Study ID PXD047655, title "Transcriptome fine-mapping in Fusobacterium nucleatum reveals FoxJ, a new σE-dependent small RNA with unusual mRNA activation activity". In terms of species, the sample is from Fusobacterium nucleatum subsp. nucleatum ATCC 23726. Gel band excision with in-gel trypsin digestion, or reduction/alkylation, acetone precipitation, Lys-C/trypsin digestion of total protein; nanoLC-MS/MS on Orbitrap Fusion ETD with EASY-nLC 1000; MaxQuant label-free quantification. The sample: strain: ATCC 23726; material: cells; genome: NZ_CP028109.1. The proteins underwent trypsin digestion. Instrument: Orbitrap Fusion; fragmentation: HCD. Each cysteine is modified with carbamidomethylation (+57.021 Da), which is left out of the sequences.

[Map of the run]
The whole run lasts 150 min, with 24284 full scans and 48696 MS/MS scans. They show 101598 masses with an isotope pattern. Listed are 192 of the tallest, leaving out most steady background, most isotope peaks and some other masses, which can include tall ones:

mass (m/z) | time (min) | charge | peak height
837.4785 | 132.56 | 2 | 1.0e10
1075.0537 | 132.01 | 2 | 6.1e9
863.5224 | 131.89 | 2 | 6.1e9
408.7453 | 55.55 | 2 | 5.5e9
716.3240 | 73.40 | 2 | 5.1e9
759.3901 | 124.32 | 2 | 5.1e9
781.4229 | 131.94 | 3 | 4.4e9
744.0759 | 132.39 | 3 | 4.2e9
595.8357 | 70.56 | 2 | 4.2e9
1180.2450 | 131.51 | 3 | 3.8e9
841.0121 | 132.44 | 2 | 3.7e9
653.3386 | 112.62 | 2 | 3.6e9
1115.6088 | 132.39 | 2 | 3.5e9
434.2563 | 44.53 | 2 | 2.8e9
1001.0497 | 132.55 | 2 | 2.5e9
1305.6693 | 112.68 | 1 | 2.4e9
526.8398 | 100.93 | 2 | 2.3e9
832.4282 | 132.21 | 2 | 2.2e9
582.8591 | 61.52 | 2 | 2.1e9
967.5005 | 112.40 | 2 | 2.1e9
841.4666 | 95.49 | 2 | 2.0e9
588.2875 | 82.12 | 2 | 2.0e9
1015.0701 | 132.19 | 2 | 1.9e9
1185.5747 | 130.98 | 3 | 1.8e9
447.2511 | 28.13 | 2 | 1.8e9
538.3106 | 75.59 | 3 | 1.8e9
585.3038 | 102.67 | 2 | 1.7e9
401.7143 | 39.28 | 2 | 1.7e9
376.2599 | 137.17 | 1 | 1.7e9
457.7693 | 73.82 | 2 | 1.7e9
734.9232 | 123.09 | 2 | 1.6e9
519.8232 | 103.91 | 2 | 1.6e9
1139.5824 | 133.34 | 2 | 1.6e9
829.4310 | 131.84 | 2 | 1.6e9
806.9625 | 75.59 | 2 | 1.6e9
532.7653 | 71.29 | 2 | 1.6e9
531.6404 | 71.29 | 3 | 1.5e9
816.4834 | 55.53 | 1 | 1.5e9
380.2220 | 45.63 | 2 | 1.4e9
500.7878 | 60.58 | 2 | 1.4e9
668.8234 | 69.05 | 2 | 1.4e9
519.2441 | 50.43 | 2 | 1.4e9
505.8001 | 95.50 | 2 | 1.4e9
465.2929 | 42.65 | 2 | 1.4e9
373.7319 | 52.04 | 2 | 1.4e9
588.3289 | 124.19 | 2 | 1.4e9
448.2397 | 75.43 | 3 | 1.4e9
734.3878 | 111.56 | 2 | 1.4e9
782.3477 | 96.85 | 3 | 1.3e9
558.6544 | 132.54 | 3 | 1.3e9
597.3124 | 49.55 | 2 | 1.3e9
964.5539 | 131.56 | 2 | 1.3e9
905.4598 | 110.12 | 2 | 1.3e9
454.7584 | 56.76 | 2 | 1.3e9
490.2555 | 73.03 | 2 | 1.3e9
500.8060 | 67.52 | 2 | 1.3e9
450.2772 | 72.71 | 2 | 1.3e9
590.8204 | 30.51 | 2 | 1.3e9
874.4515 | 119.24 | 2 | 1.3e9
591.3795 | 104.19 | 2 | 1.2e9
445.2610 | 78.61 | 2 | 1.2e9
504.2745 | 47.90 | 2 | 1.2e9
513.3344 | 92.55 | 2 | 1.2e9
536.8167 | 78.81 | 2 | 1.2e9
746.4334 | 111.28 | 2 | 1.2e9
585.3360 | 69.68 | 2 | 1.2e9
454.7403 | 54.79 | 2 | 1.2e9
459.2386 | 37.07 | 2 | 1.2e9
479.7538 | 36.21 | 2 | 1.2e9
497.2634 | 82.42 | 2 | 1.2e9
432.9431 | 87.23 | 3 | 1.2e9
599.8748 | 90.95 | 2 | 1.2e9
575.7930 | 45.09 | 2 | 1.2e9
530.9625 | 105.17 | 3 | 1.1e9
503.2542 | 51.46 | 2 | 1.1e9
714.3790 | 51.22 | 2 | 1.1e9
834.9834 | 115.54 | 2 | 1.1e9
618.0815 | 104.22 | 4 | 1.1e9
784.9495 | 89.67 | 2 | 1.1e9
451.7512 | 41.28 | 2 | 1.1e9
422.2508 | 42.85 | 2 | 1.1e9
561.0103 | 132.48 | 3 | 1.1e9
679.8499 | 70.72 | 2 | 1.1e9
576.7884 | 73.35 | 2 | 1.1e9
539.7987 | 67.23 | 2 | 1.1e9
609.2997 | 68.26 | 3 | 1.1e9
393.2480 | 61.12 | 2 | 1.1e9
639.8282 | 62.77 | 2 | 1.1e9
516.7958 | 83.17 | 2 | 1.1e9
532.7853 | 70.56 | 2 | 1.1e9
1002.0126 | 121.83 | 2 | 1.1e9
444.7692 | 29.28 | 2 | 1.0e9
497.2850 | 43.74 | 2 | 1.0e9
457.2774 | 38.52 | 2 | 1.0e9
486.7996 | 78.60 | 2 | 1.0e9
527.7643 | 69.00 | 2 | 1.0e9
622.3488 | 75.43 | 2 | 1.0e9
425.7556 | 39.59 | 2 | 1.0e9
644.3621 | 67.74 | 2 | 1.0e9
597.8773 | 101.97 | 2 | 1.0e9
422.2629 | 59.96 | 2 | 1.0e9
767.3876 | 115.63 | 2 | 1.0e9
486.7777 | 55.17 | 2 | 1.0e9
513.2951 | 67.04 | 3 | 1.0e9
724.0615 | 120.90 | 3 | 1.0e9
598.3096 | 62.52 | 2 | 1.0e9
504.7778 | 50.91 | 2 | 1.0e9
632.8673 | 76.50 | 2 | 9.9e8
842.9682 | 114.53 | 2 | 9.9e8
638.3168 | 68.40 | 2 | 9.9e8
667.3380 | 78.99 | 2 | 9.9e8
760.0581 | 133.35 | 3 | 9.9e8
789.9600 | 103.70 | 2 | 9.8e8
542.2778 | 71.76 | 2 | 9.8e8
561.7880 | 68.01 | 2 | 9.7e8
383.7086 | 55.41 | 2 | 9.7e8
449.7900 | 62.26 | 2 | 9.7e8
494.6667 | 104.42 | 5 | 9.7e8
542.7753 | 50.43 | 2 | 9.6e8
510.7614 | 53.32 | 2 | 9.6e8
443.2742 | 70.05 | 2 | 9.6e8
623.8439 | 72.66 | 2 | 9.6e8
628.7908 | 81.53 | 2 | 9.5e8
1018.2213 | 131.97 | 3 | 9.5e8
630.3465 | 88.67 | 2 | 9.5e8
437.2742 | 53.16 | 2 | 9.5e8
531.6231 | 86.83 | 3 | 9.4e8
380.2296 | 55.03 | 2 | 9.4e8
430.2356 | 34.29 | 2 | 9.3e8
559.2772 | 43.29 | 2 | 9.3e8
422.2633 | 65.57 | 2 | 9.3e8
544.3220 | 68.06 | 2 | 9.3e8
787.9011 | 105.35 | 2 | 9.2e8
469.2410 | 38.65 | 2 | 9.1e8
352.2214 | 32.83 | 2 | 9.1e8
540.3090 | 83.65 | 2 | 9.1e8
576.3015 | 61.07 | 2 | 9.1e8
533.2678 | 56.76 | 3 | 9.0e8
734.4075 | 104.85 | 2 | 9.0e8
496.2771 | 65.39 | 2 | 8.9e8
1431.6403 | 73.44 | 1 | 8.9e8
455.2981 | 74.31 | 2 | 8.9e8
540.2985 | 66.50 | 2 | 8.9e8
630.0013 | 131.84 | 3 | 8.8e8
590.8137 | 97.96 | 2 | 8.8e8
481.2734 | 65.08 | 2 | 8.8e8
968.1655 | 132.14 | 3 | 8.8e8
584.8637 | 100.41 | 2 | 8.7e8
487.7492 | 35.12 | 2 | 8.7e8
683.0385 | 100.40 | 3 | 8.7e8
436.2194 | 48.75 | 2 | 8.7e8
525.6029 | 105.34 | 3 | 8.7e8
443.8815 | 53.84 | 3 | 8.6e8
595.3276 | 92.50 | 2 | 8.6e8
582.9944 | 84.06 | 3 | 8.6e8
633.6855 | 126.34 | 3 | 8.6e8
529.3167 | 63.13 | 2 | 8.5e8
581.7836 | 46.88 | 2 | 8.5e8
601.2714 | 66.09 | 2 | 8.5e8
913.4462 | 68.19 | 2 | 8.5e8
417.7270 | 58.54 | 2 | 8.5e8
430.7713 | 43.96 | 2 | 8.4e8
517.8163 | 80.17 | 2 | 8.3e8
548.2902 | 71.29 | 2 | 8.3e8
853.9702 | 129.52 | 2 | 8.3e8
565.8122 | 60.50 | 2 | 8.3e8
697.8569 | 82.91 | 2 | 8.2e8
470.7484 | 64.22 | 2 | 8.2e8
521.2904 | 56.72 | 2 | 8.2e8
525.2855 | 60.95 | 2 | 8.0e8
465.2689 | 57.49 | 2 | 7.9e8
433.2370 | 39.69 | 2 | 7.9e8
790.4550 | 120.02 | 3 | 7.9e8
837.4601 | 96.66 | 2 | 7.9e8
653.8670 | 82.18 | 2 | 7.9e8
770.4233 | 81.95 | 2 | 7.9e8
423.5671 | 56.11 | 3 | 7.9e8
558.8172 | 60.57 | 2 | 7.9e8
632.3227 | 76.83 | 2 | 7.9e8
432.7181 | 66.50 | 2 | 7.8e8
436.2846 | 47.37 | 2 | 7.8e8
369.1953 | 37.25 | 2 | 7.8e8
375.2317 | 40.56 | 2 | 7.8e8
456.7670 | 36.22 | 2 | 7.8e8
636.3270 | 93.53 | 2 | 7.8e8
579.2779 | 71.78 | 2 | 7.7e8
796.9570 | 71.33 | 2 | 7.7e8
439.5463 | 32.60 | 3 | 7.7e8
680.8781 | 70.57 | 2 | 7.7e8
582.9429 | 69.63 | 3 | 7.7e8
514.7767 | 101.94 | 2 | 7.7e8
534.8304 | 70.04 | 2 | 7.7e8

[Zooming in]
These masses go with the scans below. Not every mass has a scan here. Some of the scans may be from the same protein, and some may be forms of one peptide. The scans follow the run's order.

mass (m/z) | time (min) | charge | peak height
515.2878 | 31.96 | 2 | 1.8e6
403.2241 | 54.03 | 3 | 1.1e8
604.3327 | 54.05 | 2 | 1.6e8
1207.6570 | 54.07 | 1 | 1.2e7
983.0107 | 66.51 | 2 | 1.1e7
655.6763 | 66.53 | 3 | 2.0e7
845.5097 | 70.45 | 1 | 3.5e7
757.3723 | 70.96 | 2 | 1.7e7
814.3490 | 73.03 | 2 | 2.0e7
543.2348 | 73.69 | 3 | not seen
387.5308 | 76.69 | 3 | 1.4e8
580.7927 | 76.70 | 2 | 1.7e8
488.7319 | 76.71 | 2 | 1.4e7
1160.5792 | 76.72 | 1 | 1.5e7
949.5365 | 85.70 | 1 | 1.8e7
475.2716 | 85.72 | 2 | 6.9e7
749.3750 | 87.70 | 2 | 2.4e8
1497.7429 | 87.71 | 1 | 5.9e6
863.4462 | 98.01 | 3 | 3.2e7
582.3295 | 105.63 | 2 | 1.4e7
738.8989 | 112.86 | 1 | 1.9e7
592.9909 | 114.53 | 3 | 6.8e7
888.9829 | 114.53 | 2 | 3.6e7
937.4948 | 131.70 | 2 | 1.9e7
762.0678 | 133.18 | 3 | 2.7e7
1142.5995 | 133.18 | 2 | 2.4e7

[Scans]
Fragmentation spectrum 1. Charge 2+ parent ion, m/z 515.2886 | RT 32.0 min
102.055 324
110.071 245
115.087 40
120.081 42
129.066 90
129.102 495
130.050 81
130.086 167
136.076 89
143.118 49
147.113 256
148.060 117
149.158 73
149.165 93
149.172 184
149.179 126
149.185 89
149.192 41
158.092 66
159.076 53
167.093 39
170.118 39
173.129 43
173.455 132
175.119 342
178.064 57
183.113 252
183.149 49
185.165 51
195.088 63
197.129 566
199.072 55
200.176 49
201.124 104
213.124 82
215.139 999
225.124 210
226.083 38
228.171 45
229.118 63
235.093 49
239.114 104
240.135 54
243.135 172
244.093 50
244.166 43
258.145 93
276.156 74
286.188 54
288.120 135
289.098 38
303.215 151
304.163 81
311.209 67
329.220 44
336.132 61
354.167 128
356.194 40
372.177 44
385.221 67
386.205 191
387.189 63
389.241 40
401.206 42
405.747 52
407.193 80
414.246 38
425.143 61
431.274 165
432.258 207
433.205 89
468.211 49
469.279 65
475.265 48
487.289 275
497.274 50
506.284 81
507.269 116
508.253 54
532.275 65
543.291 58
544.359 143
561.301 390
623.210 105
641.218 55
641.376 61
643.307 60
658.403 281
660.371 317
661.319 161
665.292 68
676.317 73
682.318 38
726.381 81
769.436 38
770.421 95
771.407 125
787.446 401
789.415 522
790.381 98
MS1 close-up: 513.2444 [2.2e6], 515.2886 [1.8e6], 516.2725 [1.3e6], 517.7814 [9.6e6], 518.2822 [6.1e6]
Annotation:
- a1, 102.055
- y1-NH3, 158.092
- y1, 175.119
- a2, 215.139
- b2-H2O, 225.124
- b2, 243.135
- y2-NH3, 286.188
- y2, 303.215
- b3-H2O, 354.167
- internal NIQ, 356.194
- b3, 372.177
- y6-H2O++, 385.221
- y3-NH3, 414.246
- y3, 431.274
- b4-H2O, 468.211
- prec-H2O++, 506.284
- y4, 544.359
- y5-NH3, 641.376
- y5, 658.403
- y6-H2O, 769.436
- y6-NH3, 770.421
- y6, 787.446
What it could be:
1. ELENIQKR	very strong

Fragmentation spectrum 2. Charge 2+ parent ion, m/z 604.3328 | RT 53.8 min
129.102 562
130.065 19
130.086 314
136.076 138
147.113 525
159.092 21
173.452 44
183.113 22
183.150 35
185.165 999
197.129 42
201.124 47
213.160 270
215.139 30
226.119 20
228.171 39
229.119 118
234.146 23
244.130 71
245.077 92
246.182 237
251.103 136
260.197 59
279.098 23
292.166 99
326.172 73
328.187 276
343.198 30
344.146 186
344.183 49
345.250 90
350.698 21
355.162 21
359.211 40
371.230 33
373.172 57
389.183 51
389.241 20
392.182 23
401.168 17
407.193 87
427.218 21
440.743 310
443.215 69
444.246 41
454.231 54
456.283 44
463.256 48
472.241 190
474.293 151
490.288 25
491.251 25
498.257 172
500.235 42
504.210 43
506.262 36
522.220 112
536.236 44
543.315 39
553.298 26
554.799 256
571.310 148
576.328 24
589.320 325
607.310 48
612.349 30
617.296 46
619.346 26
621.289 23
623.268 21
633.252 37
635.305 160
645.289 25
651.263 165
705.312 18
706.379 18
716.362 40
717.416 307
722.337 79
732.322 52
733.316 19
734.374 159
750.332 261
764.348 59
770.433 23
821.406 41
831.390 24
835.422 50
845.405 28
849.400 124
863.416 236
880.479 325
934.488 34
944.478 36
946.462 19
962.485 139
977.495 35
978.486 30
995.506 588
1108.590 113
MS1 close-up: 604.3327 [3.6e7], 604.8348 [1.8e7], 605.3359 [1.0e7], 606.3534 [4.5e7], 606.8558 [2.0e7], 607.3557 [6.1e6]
Annotation:
- y1-H2O, 129.102
- y1-NH3, 130.086
- Y immonium, 136.076
- y1, 147.113
- a2, 185.165
- internal LD-CO, 201.124
- b2, 213.160
- y2-H2O, 228.171
- internal LD, 229.119
- internal KD, 244.130
- internal DE, 245.077
- y2, 246.182
- internal DY-CO, 251.103
- internal DY, 279.098
- internal YK, 292.166
- b3, 328.187
- internal DEV, 344.146
- y3, 345.250
- y6-NH3++, 350.698
- internal KDE-H2O, 355.162
- y6++, 359.211
- internal KDE, 373.172
- internal LDY, 392.182
- internal DYK, 407.193
- y7++, 440.743
- internal DEVV, 443.215
- y4-H2O, 456.283
- a4, 463.256
- internal KDEV, 472.241
- y4, 474.293
- b4, 491.251
- y8++, 498.257
- internal DYKD, 522.220
- internal YKDE, 536.236
- y9++, 554.799
- y5-H2O, 571.310
- y5, 589.320
- b5, 619.346
- a6, 706.379
- b6-H2O, 716.362
- y6, 717.416
- b6, 734.374
- a7, 835.422
- b7-H2O, 845.405
- b7, 863.416
- y7, 880.479
- a8, 934.488
- b8-H2O, 944.478
- b8, 962.485
- y8-H2O, 977.495
- y8-NH3, 978.486
- y8, 995.506
- y9, 1108.590
What it could be:
1. VLDYKDEVVK	very strong

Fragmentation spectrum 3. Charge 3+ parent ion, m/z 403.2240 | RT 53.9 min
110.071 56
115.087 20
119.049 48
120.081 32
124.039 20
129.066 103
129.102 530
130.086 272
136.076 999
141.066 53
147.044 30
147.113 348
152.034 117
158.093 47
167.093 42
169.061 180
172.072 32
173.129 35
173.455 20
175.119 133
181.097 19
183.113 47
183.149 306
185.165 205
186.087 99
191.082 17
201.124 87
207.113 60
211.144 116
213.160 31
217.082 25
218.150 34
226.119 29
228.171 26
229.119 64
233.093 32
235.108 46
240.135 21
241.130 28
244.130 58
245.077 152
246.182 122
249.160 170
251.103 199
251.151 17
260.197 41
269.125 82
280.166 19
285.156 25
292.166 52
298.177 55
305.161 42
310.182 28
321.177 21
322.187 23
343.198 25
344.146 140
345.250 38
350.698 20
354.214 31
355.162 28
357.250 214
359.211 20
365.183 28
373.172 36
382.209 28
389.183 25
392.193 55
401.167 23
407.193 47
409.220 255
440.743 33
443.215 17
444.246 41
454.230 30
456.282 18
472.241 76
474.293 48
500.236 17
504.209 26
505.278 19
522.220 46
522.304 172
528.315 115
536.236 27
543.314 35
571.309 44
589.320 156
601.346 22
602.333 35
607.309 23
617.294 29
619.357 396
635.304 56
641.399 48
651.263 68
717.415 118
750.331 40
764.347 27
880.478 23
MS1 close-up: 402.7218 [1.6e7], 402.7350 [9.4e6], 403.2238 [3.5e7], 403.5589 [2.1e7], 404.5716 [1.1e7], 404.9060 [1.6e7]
Same neutral mass as scan 2, in a different charge state and at about the same time. The peaks in common include that scan's y2, y3, y4, y5, y6, y6++, y7 and y7++.
Annotation:
- y1-H2O, 129.102
- y1-NH3, 130.086
- Y immonium, 136.076
- y1, 147.113
- y3++, 173.129
- a2, 185.165
- b2, 213.160
- y2-H2O, 228.171
- y2, 246.182
- internal DEV, 344.146
- y3, 345.250
- y6-NH3++, 350.698
- internal KDE-H2O, 355.162
- y6++, 359.211
- internal KDE, 373.172
- internal DYK, 407.193
- y7++, 440.743
- internal DEVV, 443.215
- y4-H2O, 456.282
- internal KDEV, 472.241
- y4, 474.293
- internal DYKD, 522.220
- internal YKDE, 536.236
- y5-H2O, 571.309
- y5, 589.320
- y6, 717.415
- y7, 880.478
What it could be:
1. VLDYKDEVVK	very strong

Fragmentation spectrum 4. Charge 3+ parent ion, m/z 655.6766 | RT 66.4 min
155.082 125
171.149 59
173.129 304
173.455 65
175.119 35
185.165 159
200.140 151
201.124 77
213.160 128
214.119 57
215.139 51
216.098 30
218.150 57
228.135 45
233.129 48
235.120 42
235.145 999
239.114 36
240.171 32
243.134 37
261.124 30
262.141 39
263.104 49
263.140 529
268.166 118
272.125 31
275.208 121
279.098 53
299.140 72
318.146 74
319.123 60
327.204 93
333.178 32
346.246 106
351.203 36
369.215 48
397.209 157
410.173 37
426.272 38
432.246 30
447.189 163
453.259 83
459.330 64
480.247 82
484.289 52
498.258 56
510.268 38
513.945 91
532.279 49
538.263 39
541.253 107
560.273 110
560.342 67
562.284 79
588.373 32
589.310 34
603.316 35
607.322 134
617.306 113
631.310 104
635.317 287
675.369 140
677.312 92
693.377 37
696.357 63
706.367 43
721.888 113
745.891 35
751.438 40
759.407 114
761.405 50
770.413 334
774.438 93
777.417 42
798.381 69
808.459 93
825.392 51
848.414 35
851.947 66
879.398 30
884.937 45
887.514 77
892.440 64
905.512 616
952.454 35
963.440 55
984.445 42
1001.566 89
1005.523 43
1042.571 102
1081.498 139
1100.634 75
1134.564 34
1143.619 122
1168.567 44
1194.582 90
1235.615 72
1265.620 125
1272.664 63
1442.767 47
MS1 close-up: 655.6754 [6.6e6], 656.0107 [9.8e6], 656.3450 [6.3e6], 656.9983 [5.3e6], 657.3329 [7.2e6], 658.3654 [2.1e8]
Annotation:
- a2, 235.145
- b2, 263.140
- internal PGL, 268.166
- y2, 275.208
- internal YPG, 318.146
- y3, 346.246
- internal PGLE, 397.209
- internal PGYE, 447.189
- y8++, 453.259
- y4, 459.330
- internal PGLET, 498.258
- y14+++, 513.945
- internal PGYEI, 560.273
- y5, 588.373
- internal PGYEIA, 631.310
- internal PGLETH, 635.317
- y12++, 693.377
- y13++, 721.888
- y6, 751.438
- y14-H2O++, 761.405
- y14++, 770.413
- y7, 808.459
- y15++, 851.947
- y8, 905.512
- y9, 1042.571
- y10, 1143.619
- y11, 1272.664
- y13, 1442.767
What it could be:
1. VYYPGLETHPGYEIAKK	very strong
Further peaks fit a co-eluting peptide: VIVNLVNKVDAK, 2+, precursor 656.40. Ions: b2 213.160, y2 218.150, y3 333.178, b4 426.272, y4 432.246, y5 560.342

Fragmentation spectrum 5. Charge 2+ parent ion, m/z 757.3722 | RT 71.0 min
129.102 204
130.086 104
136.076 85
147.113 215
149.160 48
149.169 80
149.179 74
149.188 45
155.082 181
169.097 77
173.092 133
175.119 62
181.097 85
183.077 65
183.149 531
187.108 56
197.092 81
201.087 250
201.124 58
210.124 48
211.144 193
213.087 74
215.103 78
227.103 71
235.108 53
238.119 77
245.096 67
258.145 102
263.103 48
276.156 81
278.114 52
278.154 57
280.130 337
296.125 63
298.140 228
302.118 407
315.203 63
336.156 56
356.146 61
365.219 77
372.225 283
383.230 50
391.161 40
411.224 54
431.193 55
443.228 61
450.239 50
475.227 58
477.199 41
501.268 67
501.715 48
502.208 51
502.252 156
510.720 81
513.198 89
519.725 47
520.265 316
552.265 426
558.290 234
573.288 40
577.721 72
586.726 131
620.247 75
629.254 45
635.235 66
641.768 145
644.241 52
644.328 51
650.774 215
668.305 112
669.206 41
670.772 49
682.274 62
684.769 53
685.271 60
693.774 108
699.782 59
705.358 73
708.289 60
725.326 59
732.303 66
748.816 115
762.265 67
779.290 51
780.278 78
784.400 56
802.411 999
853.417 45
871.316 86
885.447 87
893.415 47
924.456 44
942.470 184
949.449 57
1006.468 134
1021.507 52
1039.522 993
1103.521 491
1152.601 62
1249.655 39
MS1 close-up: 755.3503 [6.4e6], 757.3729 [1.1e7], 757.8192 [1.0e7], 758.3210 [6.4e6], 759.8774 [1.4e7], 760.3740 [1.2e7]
Annotation:
- y1-H2O, 129.102
- y1-NH3, 130.086
- y1, 147.113
- a2, 173.092
- b2-H2O, 183.077
- b2, 201.087
- y2-NH3, 201.124
- b3-H2O, 280.130
- b3, 298.140
- internal PGM[+15.9949], 302.118
- y3, 315.203
- internal PLPG, 365.219
- y4, 372.225
- a4, 383.230
- internal FGEG, 391.161
- b4, 411.224
- internal PFGE, 431.193
- y9-CH4SO++, 443.228
- y9++, 475.227
- y5, 501.268
- y11-CH4SO++, 520.265
- y11++, 552.265
- y6, 558.290
- y7, 705.358
- y8-H2O, 784.400
- y8, 802.411
- y9-CH4SO, 885.447
- y10-CH4SO, 942.470
- y9, 949.449
- y10, 1006.468
- y11-CH4SO, 1039.522
- y11, 1103.521
- y12-CH4SO, 1152.601
- y13-CH4SO, 1249.655
What it could be:
1. EAPLPGM[+15.9949]PFGEGPAK	very strong

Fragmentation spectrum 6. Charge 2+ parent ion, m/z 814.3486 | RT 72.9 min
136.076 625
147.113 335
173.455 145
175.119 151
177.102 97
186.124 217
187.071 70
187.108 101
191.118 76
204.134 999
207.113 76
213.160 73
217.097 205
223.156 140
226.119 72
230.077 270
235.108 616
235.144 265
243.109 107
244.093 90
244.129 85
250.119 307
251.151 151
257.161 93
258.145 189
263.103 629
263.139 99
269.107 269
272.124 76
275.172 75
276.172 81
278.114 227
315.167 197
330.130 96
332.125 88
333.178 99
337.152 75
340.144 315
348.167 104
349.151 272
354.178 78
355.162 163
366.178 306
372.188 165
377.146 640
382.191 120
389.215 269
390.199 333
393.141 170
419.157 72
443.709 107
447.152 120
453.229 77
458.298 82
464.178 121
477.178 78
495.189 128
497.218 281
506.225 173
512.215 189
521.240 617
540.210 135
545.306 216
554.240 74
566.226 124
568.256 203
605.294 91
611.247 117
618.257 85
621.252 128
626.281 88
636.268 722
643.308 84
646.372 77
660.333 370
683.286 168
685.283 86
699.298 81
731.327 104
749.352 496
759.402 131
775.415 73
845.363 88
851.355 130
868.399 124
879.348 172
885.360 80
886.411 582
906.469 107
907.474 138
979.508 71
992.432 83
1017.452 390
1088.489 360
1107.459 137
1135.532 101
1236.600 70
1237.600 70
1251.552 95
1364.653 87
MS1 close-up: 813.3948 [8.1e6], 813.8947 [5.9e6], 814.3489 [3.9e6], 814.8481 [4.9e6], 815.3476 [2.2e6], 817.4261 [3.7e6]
Annotation:
- Y immonium, 136.076
- y1, 147.113
- y2-H2O, 186.124
- internal GE, 187.071
- y2-NH3, 187.108
- y2, 204.134
- internal HI-CO, 223.156
- internal DN, 230.077
- a2, 235.108
- internal GEG, 244.093
- internal NY-CO, 250.119
- internal HI, 251.151
- b2, 263.103
- internal MH, 269.107
- internal NY, 278.114
- y3-H2O, 315.167
- y3, 333.178
- internal AMH, 340.144
- a3, 349.151
- y7-H2O++, 366.178
- y4-H2O, 372.188
- b3, 377.146
- internal MHI, 382.191
- y4, 390.199
- internal DNY, 393.141
- y8++, 443.709
- internal AMHI, 453.229
- internal DNYA, 464.178
- internal MHID, 497.218
- a4, 512.215
- y5, 521.240
- b4, 540.210
- b5, 611.247
- y6-H2O, 618.257
- y11++, 626.281
- y6, 636.268
- y7, 749.352
- a7, 851.355
- y8-H2O, 868.399
- b7, 879.348
- y8, 886.411
- b8, 992.432
- y9, 1017.452
- y10, 1088.489
- b9, 1107.459
- y11, 1251.552
What it could be:
1. FDNYAMHIDMGEGK	very strong

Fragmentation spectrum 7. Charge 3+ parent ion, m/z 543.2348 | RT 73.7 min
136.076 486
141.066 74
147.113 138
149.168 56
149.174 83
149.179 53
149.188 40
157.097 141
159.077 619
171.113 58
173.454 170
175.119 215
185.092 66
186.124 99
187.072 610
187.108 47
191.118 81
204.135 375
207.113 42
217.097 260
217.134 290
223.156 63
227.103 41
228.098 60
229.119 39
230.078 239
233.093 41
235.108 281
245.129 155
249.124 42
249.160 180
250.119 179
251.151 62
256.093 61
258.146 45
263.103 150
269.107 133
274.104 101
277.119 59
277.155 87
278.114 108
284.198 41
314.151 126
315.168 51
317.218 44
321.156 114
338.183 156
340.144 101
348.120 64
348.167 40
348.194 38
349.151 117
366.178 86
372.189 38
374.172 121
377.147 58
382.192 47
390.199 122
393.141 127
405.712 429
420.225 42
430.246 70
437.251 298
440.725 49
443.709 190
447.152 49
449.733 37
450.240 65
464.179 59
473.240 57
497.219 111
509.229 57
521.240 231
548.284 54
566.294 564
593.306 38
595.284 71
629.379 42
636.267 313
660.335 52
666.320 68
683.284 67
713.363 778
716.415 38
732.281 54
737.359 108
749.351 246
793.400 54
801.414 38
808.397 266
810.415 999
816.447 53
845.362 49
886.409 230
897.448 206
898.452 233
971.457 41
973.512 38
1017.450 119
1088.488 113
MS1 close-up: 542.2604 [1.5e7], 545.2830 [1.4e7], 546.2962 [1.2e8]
The same neutral mass as scan 6, in a different charge state. Recurring here: scan 6's y4, y5, y6, y7, y8, y8++, y9 and y10.
Annotation:
- Y immonium, 136.076
- y1, 147.113
- y2-H2O, 186.124
- y2-NH3, 187.108
- y2, 204.135
- a2, 235.108
- b2, 263.103
- y3-H2O, 315.168
- internal AMH, 340.144
- a3, 349.151
- internal HID, 366.178
- y4-H2O, 372.189
- b3, 377.147
- internal MHI, 382.192
- y4, 390.199
- internal DNY, 393.141
- y8++, 443.709
- internal DNYA, 464.179
- internal MHID, 497.219
- y9++, 509.229
- y5, 521.240
- y6, 636.267
- y7, 749.351
- y8, 886.409
- y9, 1017.450
- y10, 1088.488
What it could be:
1. FDNYAMHIDMGEGK	very strong
Further peaks fit a co-eluting peptide: DASPFEVYR, 2+, precursor 542.26. Ions: y1 175.119, b2 187.072, b3 274.104, y2 338.183, y3 437.251, y4 566.294, y5 713.363, y6 810.415, y7 897.448

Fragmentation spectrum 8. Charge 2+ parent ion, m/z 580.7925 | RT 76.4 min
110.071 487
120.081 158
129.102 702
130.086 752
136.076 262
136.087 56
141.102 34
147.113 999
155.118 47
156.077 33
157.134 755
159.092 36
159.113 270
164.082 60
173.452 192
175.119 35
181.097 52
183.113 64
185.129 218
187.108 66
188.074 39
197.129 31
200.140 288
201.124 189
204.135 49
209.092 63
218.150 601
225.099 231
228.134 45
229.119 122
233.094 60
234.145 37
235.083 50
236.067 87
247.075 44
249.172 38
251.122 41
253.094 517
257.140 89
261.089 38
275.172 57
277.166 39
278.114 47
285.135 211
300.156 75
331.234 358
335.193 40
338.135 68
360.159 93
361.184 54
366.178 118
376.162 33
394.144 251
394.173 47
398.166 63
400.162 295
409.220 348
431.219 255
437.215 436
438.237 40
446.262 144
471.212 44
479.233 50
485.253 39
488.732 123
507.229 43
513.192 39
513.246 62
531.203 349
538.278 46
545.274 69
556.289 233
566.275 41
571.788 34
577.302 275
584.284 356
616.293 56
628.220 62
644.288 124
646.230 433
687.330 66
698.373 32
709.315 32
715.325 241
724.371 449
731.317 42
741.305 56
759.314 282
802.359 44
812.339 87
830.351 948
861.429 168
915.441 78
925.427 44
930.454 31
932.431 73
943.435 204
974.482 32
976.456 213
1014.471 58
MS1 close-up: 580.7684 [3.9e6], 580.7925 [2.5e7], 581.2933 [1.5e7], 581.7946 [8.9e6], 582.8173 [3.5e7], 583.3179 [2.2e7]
Annotation:
- H immonium, 110.071
- F immonium, 120.081
- y1-H2O, 129.102
- y1-NH3, 130.086
- y1, 147.113
- a2, 157.134
- b2, 185.129
- y2-H2O, 200.140
- y2-NH3, 201.124
- y2, 218.150
- internal DH-CO, 225.099
- internal LD, 229.119
- internal MD, 247.075
- internal DH, 253.094
- internal HF-CO, 257.140
- internal HF, 285.135
- b3, 300.156
- y3, 331.234
- internal MDL, 360.159
- internal LDH, 366.178
- internal FMD, 394.144
- internal DHF, 400.162
- a4, 409.220
- y7++, 431.219
- b4, 437.215
- y4, 446.262
- y8++, 488.732
- internal FMDL, 507.229
- internal LDHF, 513.246
- internal DHFM, 531.203
- y9++, 545.274
- a5, 556.289
- b5-H2O, 566.275
- prec-H2O++, 571.788
- y5, 577.302
- b5, 584.284
- a6, 687.330
- b6, 715.325
- y6, 724.371
- a7, 802.359
- b7-H2O, 812.339
- b7, 830.351
- y7, 861.429
- a8, 915.441
- b8-H2O, 925.427
- b8, 943.435
- y8, 976.456
- b9, 1014.471
What it could be:
1. ALDHFMDLAK	very strong

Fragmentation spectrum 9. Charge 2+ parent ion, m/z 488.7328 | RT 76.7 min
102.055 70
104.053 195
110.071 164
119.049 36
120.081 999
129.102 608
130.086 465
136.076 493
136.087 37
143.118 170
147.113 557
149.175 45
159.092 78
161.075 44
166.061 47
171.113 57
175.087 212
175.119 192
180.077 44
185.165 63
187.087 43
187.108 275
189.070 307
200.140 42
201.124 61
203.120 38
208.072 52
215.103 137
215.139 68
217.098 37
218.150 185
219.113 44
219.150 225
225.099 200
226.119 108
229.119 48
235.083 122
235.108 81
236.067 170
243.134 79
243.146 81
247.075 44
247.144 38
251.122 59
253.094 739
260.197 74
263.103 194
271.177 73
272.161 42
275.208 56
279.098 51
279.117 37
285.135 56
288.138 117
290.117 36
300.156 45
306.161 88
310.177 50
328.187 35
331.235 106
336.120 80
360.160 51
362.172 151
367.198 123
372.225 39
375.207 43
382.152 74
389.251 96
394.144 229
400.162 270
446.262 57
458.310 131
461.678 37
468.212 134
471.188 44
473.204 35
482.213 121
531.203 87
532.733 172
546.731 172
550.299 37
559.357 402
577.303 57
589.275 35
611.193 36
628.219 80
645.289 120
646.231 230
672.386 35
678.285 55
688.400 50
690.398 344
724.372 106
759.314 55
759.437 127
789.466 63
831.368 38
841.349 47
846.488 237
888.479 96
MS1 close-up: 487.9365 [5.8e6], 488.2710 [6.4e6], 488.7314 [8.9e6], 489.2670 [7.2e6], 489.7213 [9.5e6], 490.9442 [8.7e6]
Relative to scan 8, the neutral mass is about 184.12 Da lighter. The two peak together, so the shorter may have broken off the longer in the ion source. The peaks in common include scan 8's y1, y2, y3, y4, y5 and y6. Shifted by that mass: that scan's b4 to 253.094 (b2 here), b5 to 400.162 (b3 here), b6 to 531.203 (b4 here), b7 to 646.231 (b5 here), b8 to 759.314 (b6 here).
Annotation:
- M immonium, 104.053
- H immonium, 110.071
- F immonium, 120.081
- y1-H2O, 129.102
- y1-NH3, 130.086
- y1, 147.113
- y2-H2O, 200.140
- y2-NH3, 201.124
- y2, 218.150
- a2, 225.099
- b2-H2O, 235.083
- b2, 253.094
- internal DLA, 300.156
- y3, 331.235
- internal MDL, 360.160
- b3-H2O, 382.152
- internal FMD, 394.144
- b3, 400.162
- y4, 446.262
- b4, 531.203
- y5, 577.303
- b5-H2O, 628.219
- b5, 646.231
- y6, 724.372
- b6, 759.314
What it could be:
1. DHFMDLAK	very strong

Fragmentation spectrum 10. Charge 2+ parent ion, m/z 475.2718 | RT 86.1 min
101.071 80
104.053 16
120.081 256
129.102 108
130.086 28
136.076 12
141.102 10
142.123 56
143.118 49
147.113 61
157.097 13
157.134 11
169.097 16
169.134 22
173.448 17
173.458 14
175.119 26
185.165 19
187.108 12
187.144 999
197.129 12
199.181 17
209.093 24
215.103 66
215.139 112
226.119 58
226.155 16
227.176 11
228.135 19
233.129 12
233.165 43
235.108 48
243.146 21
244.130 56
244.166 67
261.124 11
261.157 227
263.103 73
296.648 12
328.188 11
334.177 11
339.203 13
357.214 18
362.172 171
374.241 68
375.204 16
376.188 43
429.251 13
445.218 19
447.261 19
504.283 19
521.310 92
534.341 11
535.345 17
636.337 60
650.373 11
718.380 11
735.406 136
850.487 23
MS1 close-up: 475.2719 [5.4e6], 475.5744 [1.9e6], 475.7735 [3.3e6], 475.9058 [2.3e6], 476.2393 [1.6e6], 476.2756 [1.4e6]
Annotation:
- F immonium, 120.081
- y1-H2O, 129.102
- y1-NH3, 130.086
- y1, 147.113
- internal VD-CO, 187.108
- a2, 187.144
- b2-H2O, 197.129
- internal VD, 215.103
- b2, 215.139
- internal LN, 228.135
- internal DF-CO, 235.108
- y2-H2O, 243.146
- y2-NH3, 244.130
- y2, 261.157
- internal DF, 263.103
- internal IVD, 328.188
- y3-NH3, 357.214
- internal VDF, 362.172
- y3, 374.241
- internal FLN, 375.204
- internal DFL, 376.188
- y4-NH3, 504.283
- y4, 521.310
- y5, 636.337
- y6-NH3, 718.380
- y6, 735.406
What it could be:
1. TIVDFLNK	very strong

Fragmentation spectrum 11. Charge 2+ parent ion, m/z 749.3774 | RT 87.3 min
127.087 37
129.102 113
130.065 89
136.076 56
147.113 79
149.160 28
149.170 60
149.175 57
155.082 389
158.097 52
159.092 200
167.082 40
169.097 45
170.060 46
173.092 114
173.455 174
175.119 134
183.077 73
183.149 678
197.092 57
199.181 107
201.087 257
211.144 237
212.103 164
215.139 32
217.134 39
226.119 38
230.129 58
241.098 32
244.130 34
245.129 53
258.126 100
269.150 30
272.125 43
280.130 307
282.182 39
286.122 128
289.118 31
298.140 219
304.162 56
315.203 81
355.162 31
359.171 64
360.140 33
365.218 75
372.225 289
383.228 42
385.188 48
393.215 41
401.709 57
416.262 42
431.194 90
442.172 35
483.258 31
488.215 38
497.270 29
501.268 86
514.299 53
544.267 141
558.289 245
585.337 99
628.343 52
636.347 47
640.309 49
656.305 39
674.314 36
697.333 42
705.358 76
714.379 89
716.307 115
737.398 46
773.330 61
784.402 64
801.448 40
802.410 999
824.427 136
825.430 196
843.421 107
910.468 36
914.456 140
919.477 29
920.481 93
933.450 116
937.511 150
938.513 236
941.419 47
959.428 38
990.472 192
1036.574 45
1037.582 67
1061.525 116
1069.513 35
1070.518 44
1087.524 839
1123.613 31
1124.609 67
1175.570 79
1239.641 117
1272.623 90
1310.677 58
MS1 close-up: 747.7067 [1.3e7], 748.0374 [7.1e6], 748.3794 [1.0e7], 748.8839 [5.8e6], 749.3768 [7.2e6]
Compared with scan 5, this peptide measures about 15.99 Da lighter. Recurring here: that scan's b3, y1, y3, y4, y5, y6, y7 and y8. Moved by the same mass, divided by the ion's charge: that scan's y9 to 933.450, y10 to 990.472, y11 to 1087.524, y11++ to 544.267.
Annotation:
- y1-H2O, 129.102
- y1, 147.113
- a2, 173.092
- b2-H2O, 183.077
- b2, 201.087
- internal GPA, 226.119
- b3-H2O, 280.130
- internal APL, 282.182
- internal PGM, 286.122
- b3, 298.140
- y3, 315.203
- internal EGPA, 355.162
- internal PLPG, 365.218
- y4, 372.225
- b4-H2O, 393.215
- y8++, 401.709
- internal PFGE, 431.194
- y5-H2O, 483.258
- internal PFGEG, 488.215
- y5, 501.268
- y11++, 544.267
- y6, 558.289
- y7, 705.358
- y8-H2O, 784.402
- y8, 802.410
- y9, 933.450
- y10, 990.472
- y11-H2O, 1069.513
- y11-H2O 13C, 1070.518
- y11, 1087.524
What it could be:
1. EAPLPGMPFGEGPAK	very strong
Further peaks fit a co-eluting peptide: WADSVISTGLQYR, 2+, precursor 748.38. Ions: y1 175.119, b2 258.126, y5 636.347, y6 737.398, y7 824.427, y8 937.511, y9 1036.574, y10 1123.613

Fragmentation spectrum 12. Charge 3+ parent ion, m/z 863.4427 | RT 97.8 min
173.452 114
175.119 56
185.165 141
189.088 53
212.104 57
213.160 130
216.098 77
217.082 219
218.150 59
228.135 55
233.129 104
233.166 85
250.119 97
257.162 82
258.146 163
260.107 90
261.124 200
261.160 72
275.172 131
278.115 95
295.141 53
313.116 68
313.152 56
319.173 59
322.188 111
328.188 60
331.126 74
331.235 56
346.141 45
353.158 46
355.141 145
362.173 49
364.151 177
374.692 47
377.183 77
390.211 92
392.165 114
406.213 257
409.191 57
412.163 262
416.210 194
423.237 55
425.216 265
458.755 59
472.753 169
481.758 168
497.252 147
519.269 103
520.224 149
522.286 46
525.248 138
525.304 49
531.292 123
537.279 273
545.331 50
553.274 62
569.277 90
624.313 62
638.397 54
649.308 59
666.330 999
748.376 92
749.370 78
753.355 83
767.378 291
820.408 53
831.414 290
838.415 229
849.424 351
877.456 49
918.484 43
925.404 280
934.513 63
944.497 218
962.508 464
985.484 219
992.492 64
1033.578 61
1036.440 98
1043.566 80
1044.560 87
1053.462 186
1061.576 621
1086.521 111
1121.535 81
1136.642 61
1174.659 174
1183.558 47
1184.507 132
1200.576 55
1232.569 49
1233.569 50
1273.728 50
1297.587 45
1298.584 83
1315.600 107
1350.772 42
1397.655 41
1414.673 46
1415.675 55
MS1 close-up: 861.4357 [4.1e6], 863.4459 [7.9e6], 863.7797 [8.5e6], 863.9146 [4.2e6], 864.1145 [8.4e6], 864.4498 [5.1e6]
Annotation:
- internal LV-CO, 185.165
- internal NP, 212.104
- internal LV, 213.160
- internal TN, 216.098
- internal PY-CO, 233.129
- y2-H2O, 257.162
- y2-NH3, 258.146
- internal MQ, 260.107
- internal PY, 261.124
- y2, 275.172
- internal TNP-H2O, 295.141
- internal DNT-H2O, 313.116
- internal TNP, 313.152
- b3, 322.188
- internal IVD, 328.188
- internal DNT, 331.126
- internal HTN, 353.158
- internal TPY, 362.173
- b7++, 374.692
- internal PYM, 392.165
- y3, 406.213
- b8-H2O++, 416.210
- b4, 423.237
- b8++, 425.216
- b9-H2O++, 472.753
- b9++, 481.758
- b5-H2O, 519.269
- internal PYMQ, 520.224
- b10-H2O++, 522.286
- internal PNTLV, 525.304
- b10++, 531.292
- b5, 537.279
- y4, 569.277
- y5-NH3, 649.308
- y5, 666.330
- b7, 748.376
- y6-H2O, 749.370
- y6, 767.378
- y7-H2O, 820.408
- b8-H2O, 831.414
- y7, 838.415
- b8, 849.424
- a9, 934.513
- b9-H2O, 944.497
- b9, 962.508
- y8, 985.484
- a10, 1033.578
- b10-H2O, 1043.566
- b10-NH3, 1044.560
- b10, 1061.576
- b11, 1174.659
- y10-NH3, 1183.558
- y10, 1200.576
- b12, 1273.728
- y11-H2O, 1297.587
- y11-NH3, 1298.584
- y11, 1315.600
- y12-NH3, 1397.655
- y12, 1414.673
- y12 13C, 1415.675
What it could be:
1. IAHTNPNTLVIVDNTFATPYMQK	moderate
2. LAHTNPNTLVIVDNTFATPYMQK	very weak
These differ only by I and L, which have the same mass.

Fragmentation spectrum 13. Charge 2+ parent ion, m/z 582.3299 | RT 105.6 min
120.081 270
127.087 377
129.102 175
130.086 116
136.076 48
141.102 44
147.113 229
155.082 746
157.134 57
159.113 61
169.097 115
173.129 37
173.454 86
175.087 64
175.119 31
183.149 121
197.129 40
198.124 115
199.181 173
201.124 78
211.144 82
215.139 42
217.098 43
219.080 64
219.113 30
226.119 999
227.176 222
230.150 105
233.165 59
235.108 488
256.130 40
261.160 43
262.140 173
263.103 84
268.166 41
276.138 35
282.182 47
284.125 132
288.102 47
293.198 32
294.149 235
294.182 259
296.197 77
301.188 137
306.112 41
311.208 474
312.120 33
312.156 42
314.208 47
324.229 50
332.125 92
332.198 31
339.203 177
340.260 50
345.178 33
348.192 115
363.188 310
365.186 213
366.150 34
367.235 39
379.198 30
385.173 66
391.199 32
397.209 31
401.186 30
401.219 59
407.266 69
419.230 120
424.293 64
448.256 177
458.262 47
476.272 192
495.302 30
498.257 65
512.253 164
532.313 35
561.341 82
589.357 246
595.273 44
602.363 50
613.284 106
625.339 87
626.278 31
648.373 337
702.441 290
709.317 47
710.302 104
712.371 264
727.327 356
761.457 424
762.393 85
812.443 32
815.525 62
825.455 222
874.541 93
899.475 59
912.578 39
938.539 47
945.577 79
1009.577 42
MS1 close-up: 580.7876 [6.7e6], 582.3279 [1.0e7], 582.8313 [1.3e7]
Annotation:
- F immonium, 120.081
- a2, 127.087
- y1-H2O, 129.102
- y1-NH3, 130.086
- y1, 147.113
- b2, 155.082
- a3, 198.124
- b3, 226.119
- y2-CH4SO, 230.150
- y2-H2O, 276.138
- internal PAI, 282.182
- y2, 294.149
- internal IIS-H2O, 296.197
- y3-CH4SO, 301.188
- a4, 311.208
- internal IIS, 314.208
- internal LFA, 332.198
- b4, 339.203
- internal SLF, 348.192
- y3, 365.186
- internal FAM[+15.9949], 366.150
- internal SLFA, 419.230
- y4-CH4SO, 448.256
- y4, 512.253
- y5-CH4SO, 561.341
- y5, 625.339
- y6-CH4SO, 648.373
- y6, 712.371
- y7-CH4SO, 761.457
- y7, 825.455
- y8-CH4SO, 874.541
- y8, 938.539
- y9-CH4SO, 945.577
- y9, 1009.577
What it could be:
1. GPAIISLFAM[+15.9949]K	very strong

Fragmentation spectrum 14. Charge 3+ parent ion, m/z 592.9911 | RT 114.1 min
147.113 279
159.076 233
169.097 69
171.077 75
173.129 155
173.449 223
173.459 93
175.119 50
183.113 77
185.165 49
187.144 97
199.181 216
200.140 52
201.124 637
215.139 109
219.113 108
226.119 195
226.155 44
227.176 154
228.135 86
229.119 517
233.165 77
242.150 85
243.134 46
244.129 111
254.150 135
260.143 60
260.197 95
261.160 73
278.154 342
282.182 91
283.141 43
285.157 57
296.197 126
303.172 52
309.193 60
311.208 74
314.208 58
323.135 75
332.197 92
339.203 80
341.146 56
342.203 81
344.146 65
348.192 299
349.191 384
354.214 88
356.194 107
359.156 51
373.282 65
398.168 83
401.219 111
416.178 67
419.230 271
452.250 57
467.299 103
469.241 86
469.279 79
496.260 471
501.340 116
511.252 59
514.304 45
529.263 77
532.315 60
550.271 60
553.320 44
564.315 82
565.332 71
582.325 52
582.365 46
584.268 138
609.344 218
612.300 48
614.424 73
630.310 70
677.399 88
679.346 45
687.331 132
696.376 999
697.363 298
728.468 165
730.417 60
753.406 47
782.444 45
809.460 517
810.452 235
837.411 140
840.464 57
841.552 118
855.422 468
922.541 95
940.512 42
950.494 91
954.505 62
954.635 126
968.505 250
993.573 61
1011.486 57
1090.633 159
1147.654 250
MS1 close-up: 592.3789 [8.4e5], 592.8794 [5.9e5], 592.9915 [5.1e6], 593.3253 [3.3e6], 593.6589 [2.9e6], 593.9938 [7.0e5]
Annotation:
- y1, 147.113
- b2, 159.076
- internal PA, 169.097
- internal IS-CO, 173.129
- internal IS-H2O, 183.113
- internal TL-CO, 187.144
- internal II-CO, 199.181
- internal IS, 201.124
- internal TL, 215.139
- internal FA, 219.113
- internal GPA, 226.119
- internal II, 227.176
- internal LD, 229.119
- internal LF-CO, 233.165
- internal DK, 244.129
- b3-H2O, 254.150
- y2-H2O, 260.143
- internal LF, 261.160
- y2, 278.154
- internal PAI, 282.182
- internal IIS-H2O, 296.197
- internal IIS, 314.208
- internal LFA, 332.197
- internal GPAI, 339.203
- internal LDD, 344.146
- internal SLF, 348.192
- y3, 349.191
- internal KGPA, 354.214
- internal DDK, 359.156
- internal DDKG, 416.178
- internal SLFA, 419.230
- y4, 496.260
- y11-H2O++, 565.332
- y5, 609.344
- b6-H2O, 612.300
- b6, 630.310
- y6-NH3, 679.346
- b7, 687.331
- y6, 696.376
- y14++, 753.406
- y7, 809.460
- b9-H2O, 837.411
- b9, 855.422
- y8, 922.541
- a10, 940.512
- b10-H2O, 950.494
- b10, 968.505
- y9, 993.573
- y10, 1090.633
- y11, 1147.654
What it could be:
1. GTLDDKGPAIISLFAMK	very strong

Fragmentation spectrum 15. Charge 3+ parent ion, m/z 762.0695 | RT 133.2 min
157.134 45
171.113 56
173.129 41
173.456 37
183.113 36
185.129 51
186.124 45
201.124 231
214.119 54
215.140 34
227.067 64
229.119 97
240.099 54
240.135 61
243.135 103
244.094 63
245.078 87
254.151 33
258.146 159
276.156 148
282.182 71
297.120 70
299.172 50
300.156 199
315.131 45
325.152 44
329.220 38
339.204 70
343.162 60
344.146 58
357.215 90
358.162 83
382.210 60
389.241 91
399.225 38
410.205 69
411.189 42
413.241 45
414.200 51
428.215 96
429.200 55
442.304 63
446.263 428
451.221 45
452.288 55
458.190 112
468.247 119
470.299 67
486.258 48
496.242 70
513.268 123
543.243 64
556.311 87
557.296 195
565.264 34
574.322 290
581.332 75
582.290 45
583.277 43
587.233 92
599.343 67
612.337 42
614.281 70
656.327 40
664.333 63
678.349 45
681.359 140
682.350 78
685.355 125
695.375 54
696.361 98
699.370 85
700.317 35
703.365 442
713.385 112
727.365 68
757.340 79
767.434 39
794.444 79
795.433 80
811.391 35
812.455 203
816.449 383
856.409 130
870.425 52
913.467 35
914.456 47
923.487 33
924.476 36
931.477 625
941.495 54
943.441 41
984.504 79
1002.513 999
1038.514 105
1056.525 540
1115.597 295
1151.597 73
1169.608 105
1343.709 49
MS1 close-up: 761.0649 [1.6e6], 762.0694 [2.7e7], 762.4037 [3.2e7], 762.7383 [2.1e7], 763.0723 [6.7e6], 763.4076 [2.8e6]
Annotation:
- internal IA-CO, 157.134
- internal GL, 171.113
- a2, 173.129
- b2-H2O, 183.113
- internal IA, 185.129
- internal NV-CO, 186.124
- b2, 201.124
- internal NV, 214.119
- internal LE-CO, 215.140
- internal ED-H2O, 227.067
- internal VE, 229.119
- internal LE, 243.135
- internal EN, 244.094
- internal ED, 245.078
- y2-H2O, 258.146
- y2, 276.156
- b3-H2O, 282.182
- internal EQG-H2O, 297.120
- internal QGL, 299.172
- internal GLE, 300.156
- internal EQG, 315.131
- internal ENV-H2O, 325.152
- a4, 329.220
- b4-H2O, 339.204
- internal ENV, 343.162
- internal VED, 344.146
- b4, 357.215
- internal EDI, 358.162
- y3, 389.241
- internal VGLE, 399.225
- internal DIIA, 413.241
- internal GLEN, 414.200
- internal LEQG, 428.215
- internal ADLE, 429.200
- a5, 442.304
- y4, 446.263
- b5-H2O, 452.288
- internal NVED, 458.190
- b5, 470.299
- y5-H2O, 556.311
- y5-NH3, 557.296
- y5, 574.322
- b6-H2O, 581.332
- b6, 599.343
- y6-H2O, 685.355
- b7-H2O, 695.375
- b7-NH3, 696.361
- y6, 703.365
- b7, 713.385
- b8-H2O, 794.444
- b8-NH3, 795.433
- b8, 812.455
- y7, 816.449
- y8-H2O, 913.467
- y8-NH3, 914.456
- b9-H2O, 923.487
- b9-NH3, 924.476
- y8, 931.477
- b9, 941.495
- y9-H2O, 984.504
- y9, 1002.513
- b10-H2O, 1038.514
- b10, 1056.525
- y10, 1115.597
- b11-H2O, 1151.597
- b11, 1169.608
- y12, 1343.709
What it could be:
1. LSVGLENVEDIIADLEQGLEK	very strong

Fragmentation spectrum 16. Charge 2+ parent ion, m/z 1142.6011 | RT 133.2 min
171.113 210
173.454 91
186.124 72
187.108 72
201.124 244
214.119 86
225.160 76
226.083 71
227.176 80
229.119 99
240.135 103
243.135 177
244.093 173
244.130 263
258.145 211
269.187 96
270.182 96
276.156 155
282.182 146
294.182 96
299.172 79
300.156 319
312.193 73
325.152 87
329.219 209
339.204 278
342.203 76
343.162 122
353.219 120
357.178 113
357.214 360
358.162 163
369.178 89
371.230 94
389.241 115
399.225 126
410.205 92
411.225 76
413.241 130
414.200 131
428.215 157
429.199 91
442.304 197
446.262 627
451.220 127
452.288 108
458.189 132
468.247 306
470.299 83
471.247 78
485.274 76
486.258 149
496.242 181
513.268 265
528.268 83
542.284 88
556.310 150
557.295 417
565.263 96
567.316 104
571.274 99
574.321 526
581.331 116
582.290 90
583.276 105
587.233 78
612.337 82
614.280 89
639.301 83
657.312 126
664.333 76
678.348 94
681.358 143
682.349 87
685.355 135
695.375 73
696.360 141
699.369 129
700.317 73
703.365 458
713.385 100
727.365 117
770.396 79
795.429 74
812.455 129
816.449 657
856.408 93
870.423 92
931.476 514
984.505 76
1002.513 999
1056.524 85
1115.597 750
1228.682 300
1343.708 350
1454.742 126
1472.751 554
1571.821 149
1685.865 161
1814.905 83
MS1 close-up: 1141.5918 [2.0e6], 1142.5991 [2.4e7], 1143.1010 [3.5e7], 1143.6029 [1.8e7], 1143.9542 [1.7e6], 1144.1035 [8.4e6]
Same neutral mass as scan 15, at another charge and at about the same time. Recurring here: scan 15's y4, y5, y6, y7, y8, y9, y10 and y12.
Annotation:
- internal GL, 171.113
- internal NV-CO, 186.124
- internal SV, 187.108
- b2, 201.124
- internal NV, 214.119
- internal EN-H2O, 226.083
- internal II, 227.176
- internal VE, 229.119
- internal LE, 243.135
- internal EN, 244.093
- internal SVG, 244.130
- y2-H2O, 258.145
- internal VGL, 270.182
- y2, 276.156
- b3-H2O, 282.182
- internal QGL, 299.172
- internal GLE, 300.156
- internal ENV-H2O, 325.152
- a4, 329.219
- b4-H2O, 339.204
- internal DII, 342.203
- internal ENV, 343.162
- internal LEN, 357.178
- b4, 357.214
- internal EDI, 358.162
- y3-H2O, 371.230
- y3, 389.241
- internal VGLE, 399.225
- internal DIIA, 413.241
- internal GLEN, 414.200
- internal LEQG, 428.215
- internal ADLE, 429.199
- a5, 442.304
- y4, 446.262
- b5-H2O, 452.288
- internal NVED, 458.189
- b5, 470.299
- internal EDII, 471.247
- y5-H2O, 556.310
- y5-NH3, 557.295
- y5, 574.321
- b6-H2O, 581.331
- y6-H2O, 685.355
- b7-H2O, 695.375
- b7-NH3, 696.360
- y6, 703.365
- b7, 713.385
- b8-NH3, 795.429
- b8, 812.455
- y7, 816.449
- y8, 931.476
- y9-H2O, 984.505
- y9, 1002.513
- b10, 1056.524
- y10, 1115.597
- y11, 1228.682
- y12, 1343.708
- y13-H2O, 1454.742
- y13, 1472.751
- y14, 1571.821
- y15, 1685.865
- y16, 1814.905
What it could be:
1. LSVGLENVEDIIADLEQGLEK	very strong

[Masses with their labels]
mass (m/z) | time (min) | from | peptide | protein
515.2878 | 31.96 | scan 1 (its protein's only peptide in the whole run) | ELENIQKR | acpS (rests on one peptide)
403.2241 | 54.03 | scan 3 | VLDYKDEVVK | pepD2
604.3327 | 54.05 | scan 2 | VLDYKDEVVK | pepD2
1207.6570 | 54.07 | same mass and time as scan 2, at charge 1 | VLDYKDEVVK | pepD2
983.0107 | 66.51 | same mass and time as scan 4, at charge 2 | VYYPGLETHPGYEIAKK | FN1419
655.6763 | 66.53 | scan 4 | VYYPGLETHPGYEIAKK | FN1419
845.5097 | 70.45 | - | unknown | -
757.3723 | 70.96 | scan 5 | EAPLPGM[+15.9949]PFGEGPAK | pepD2
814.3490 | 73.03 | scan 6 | FDNYAMHIDMGEGK | pepD2
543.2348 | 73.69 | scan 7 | FDNYAMHIDMGEGK | pepD2
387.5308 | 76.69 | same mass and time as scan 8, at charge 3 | ALDHFMDLAK | pepD2
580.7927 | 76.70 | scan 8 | ALDHFMDLAK | pepD2
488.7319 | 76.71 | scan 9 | DHFMDLAK | pepD2
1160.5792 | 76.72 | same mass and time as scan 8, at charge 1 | ALDHFMDLAK | pepD2
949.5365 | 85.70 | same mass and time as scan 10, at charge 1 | TIVDFLNK | FN1419
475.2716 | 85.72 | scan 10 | TIVDFLNK | FN1419
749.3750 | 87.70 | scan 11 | EAPLPGMPFGEGPAK | pepD2
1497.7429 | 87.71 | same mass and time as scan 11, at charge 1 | EAPLPGMPFGEGPAK | pepD2
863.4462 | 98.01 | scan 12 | IAHTNPNTLVIVDNTFATPYMQK (I or L uncertain) | FN1419
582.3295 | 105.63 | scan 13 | GPAIISLFAM[+15.9949]K | pepD2
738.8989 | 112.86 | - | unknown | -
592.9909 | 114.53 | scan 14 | GTLDDKGPAIISLFAMK | pepD2
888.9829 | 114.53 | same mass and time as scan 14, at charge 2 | GTLDDKGPAIISLFAMK | pepD2
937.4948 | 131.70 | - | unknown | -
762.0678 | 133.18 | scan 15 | LSVGLENVEDIIADLEQGLEK | FN1419
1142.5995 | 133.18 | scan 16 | LSVGLENVEDIIADLEQGLEK | FN1419

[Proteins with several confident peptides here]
- Scans 2, 3, 5, 6, 7, 8, 9, 11, 13 and 14: 7 peptides of Putative dipeptidase (pepD2, D5RFX7). These scans cover residues 7-16, 29-53, 62-75 and 111-127 of its 452 residues.
- Scans 4, 10, 12, 15 and 16: 4 peptides of L-methionine gamma-lyase (FN1419, Q8RDT4). These scans cover residues 172-194, 273-280, 287-303 and 374-394 of its 395 residues.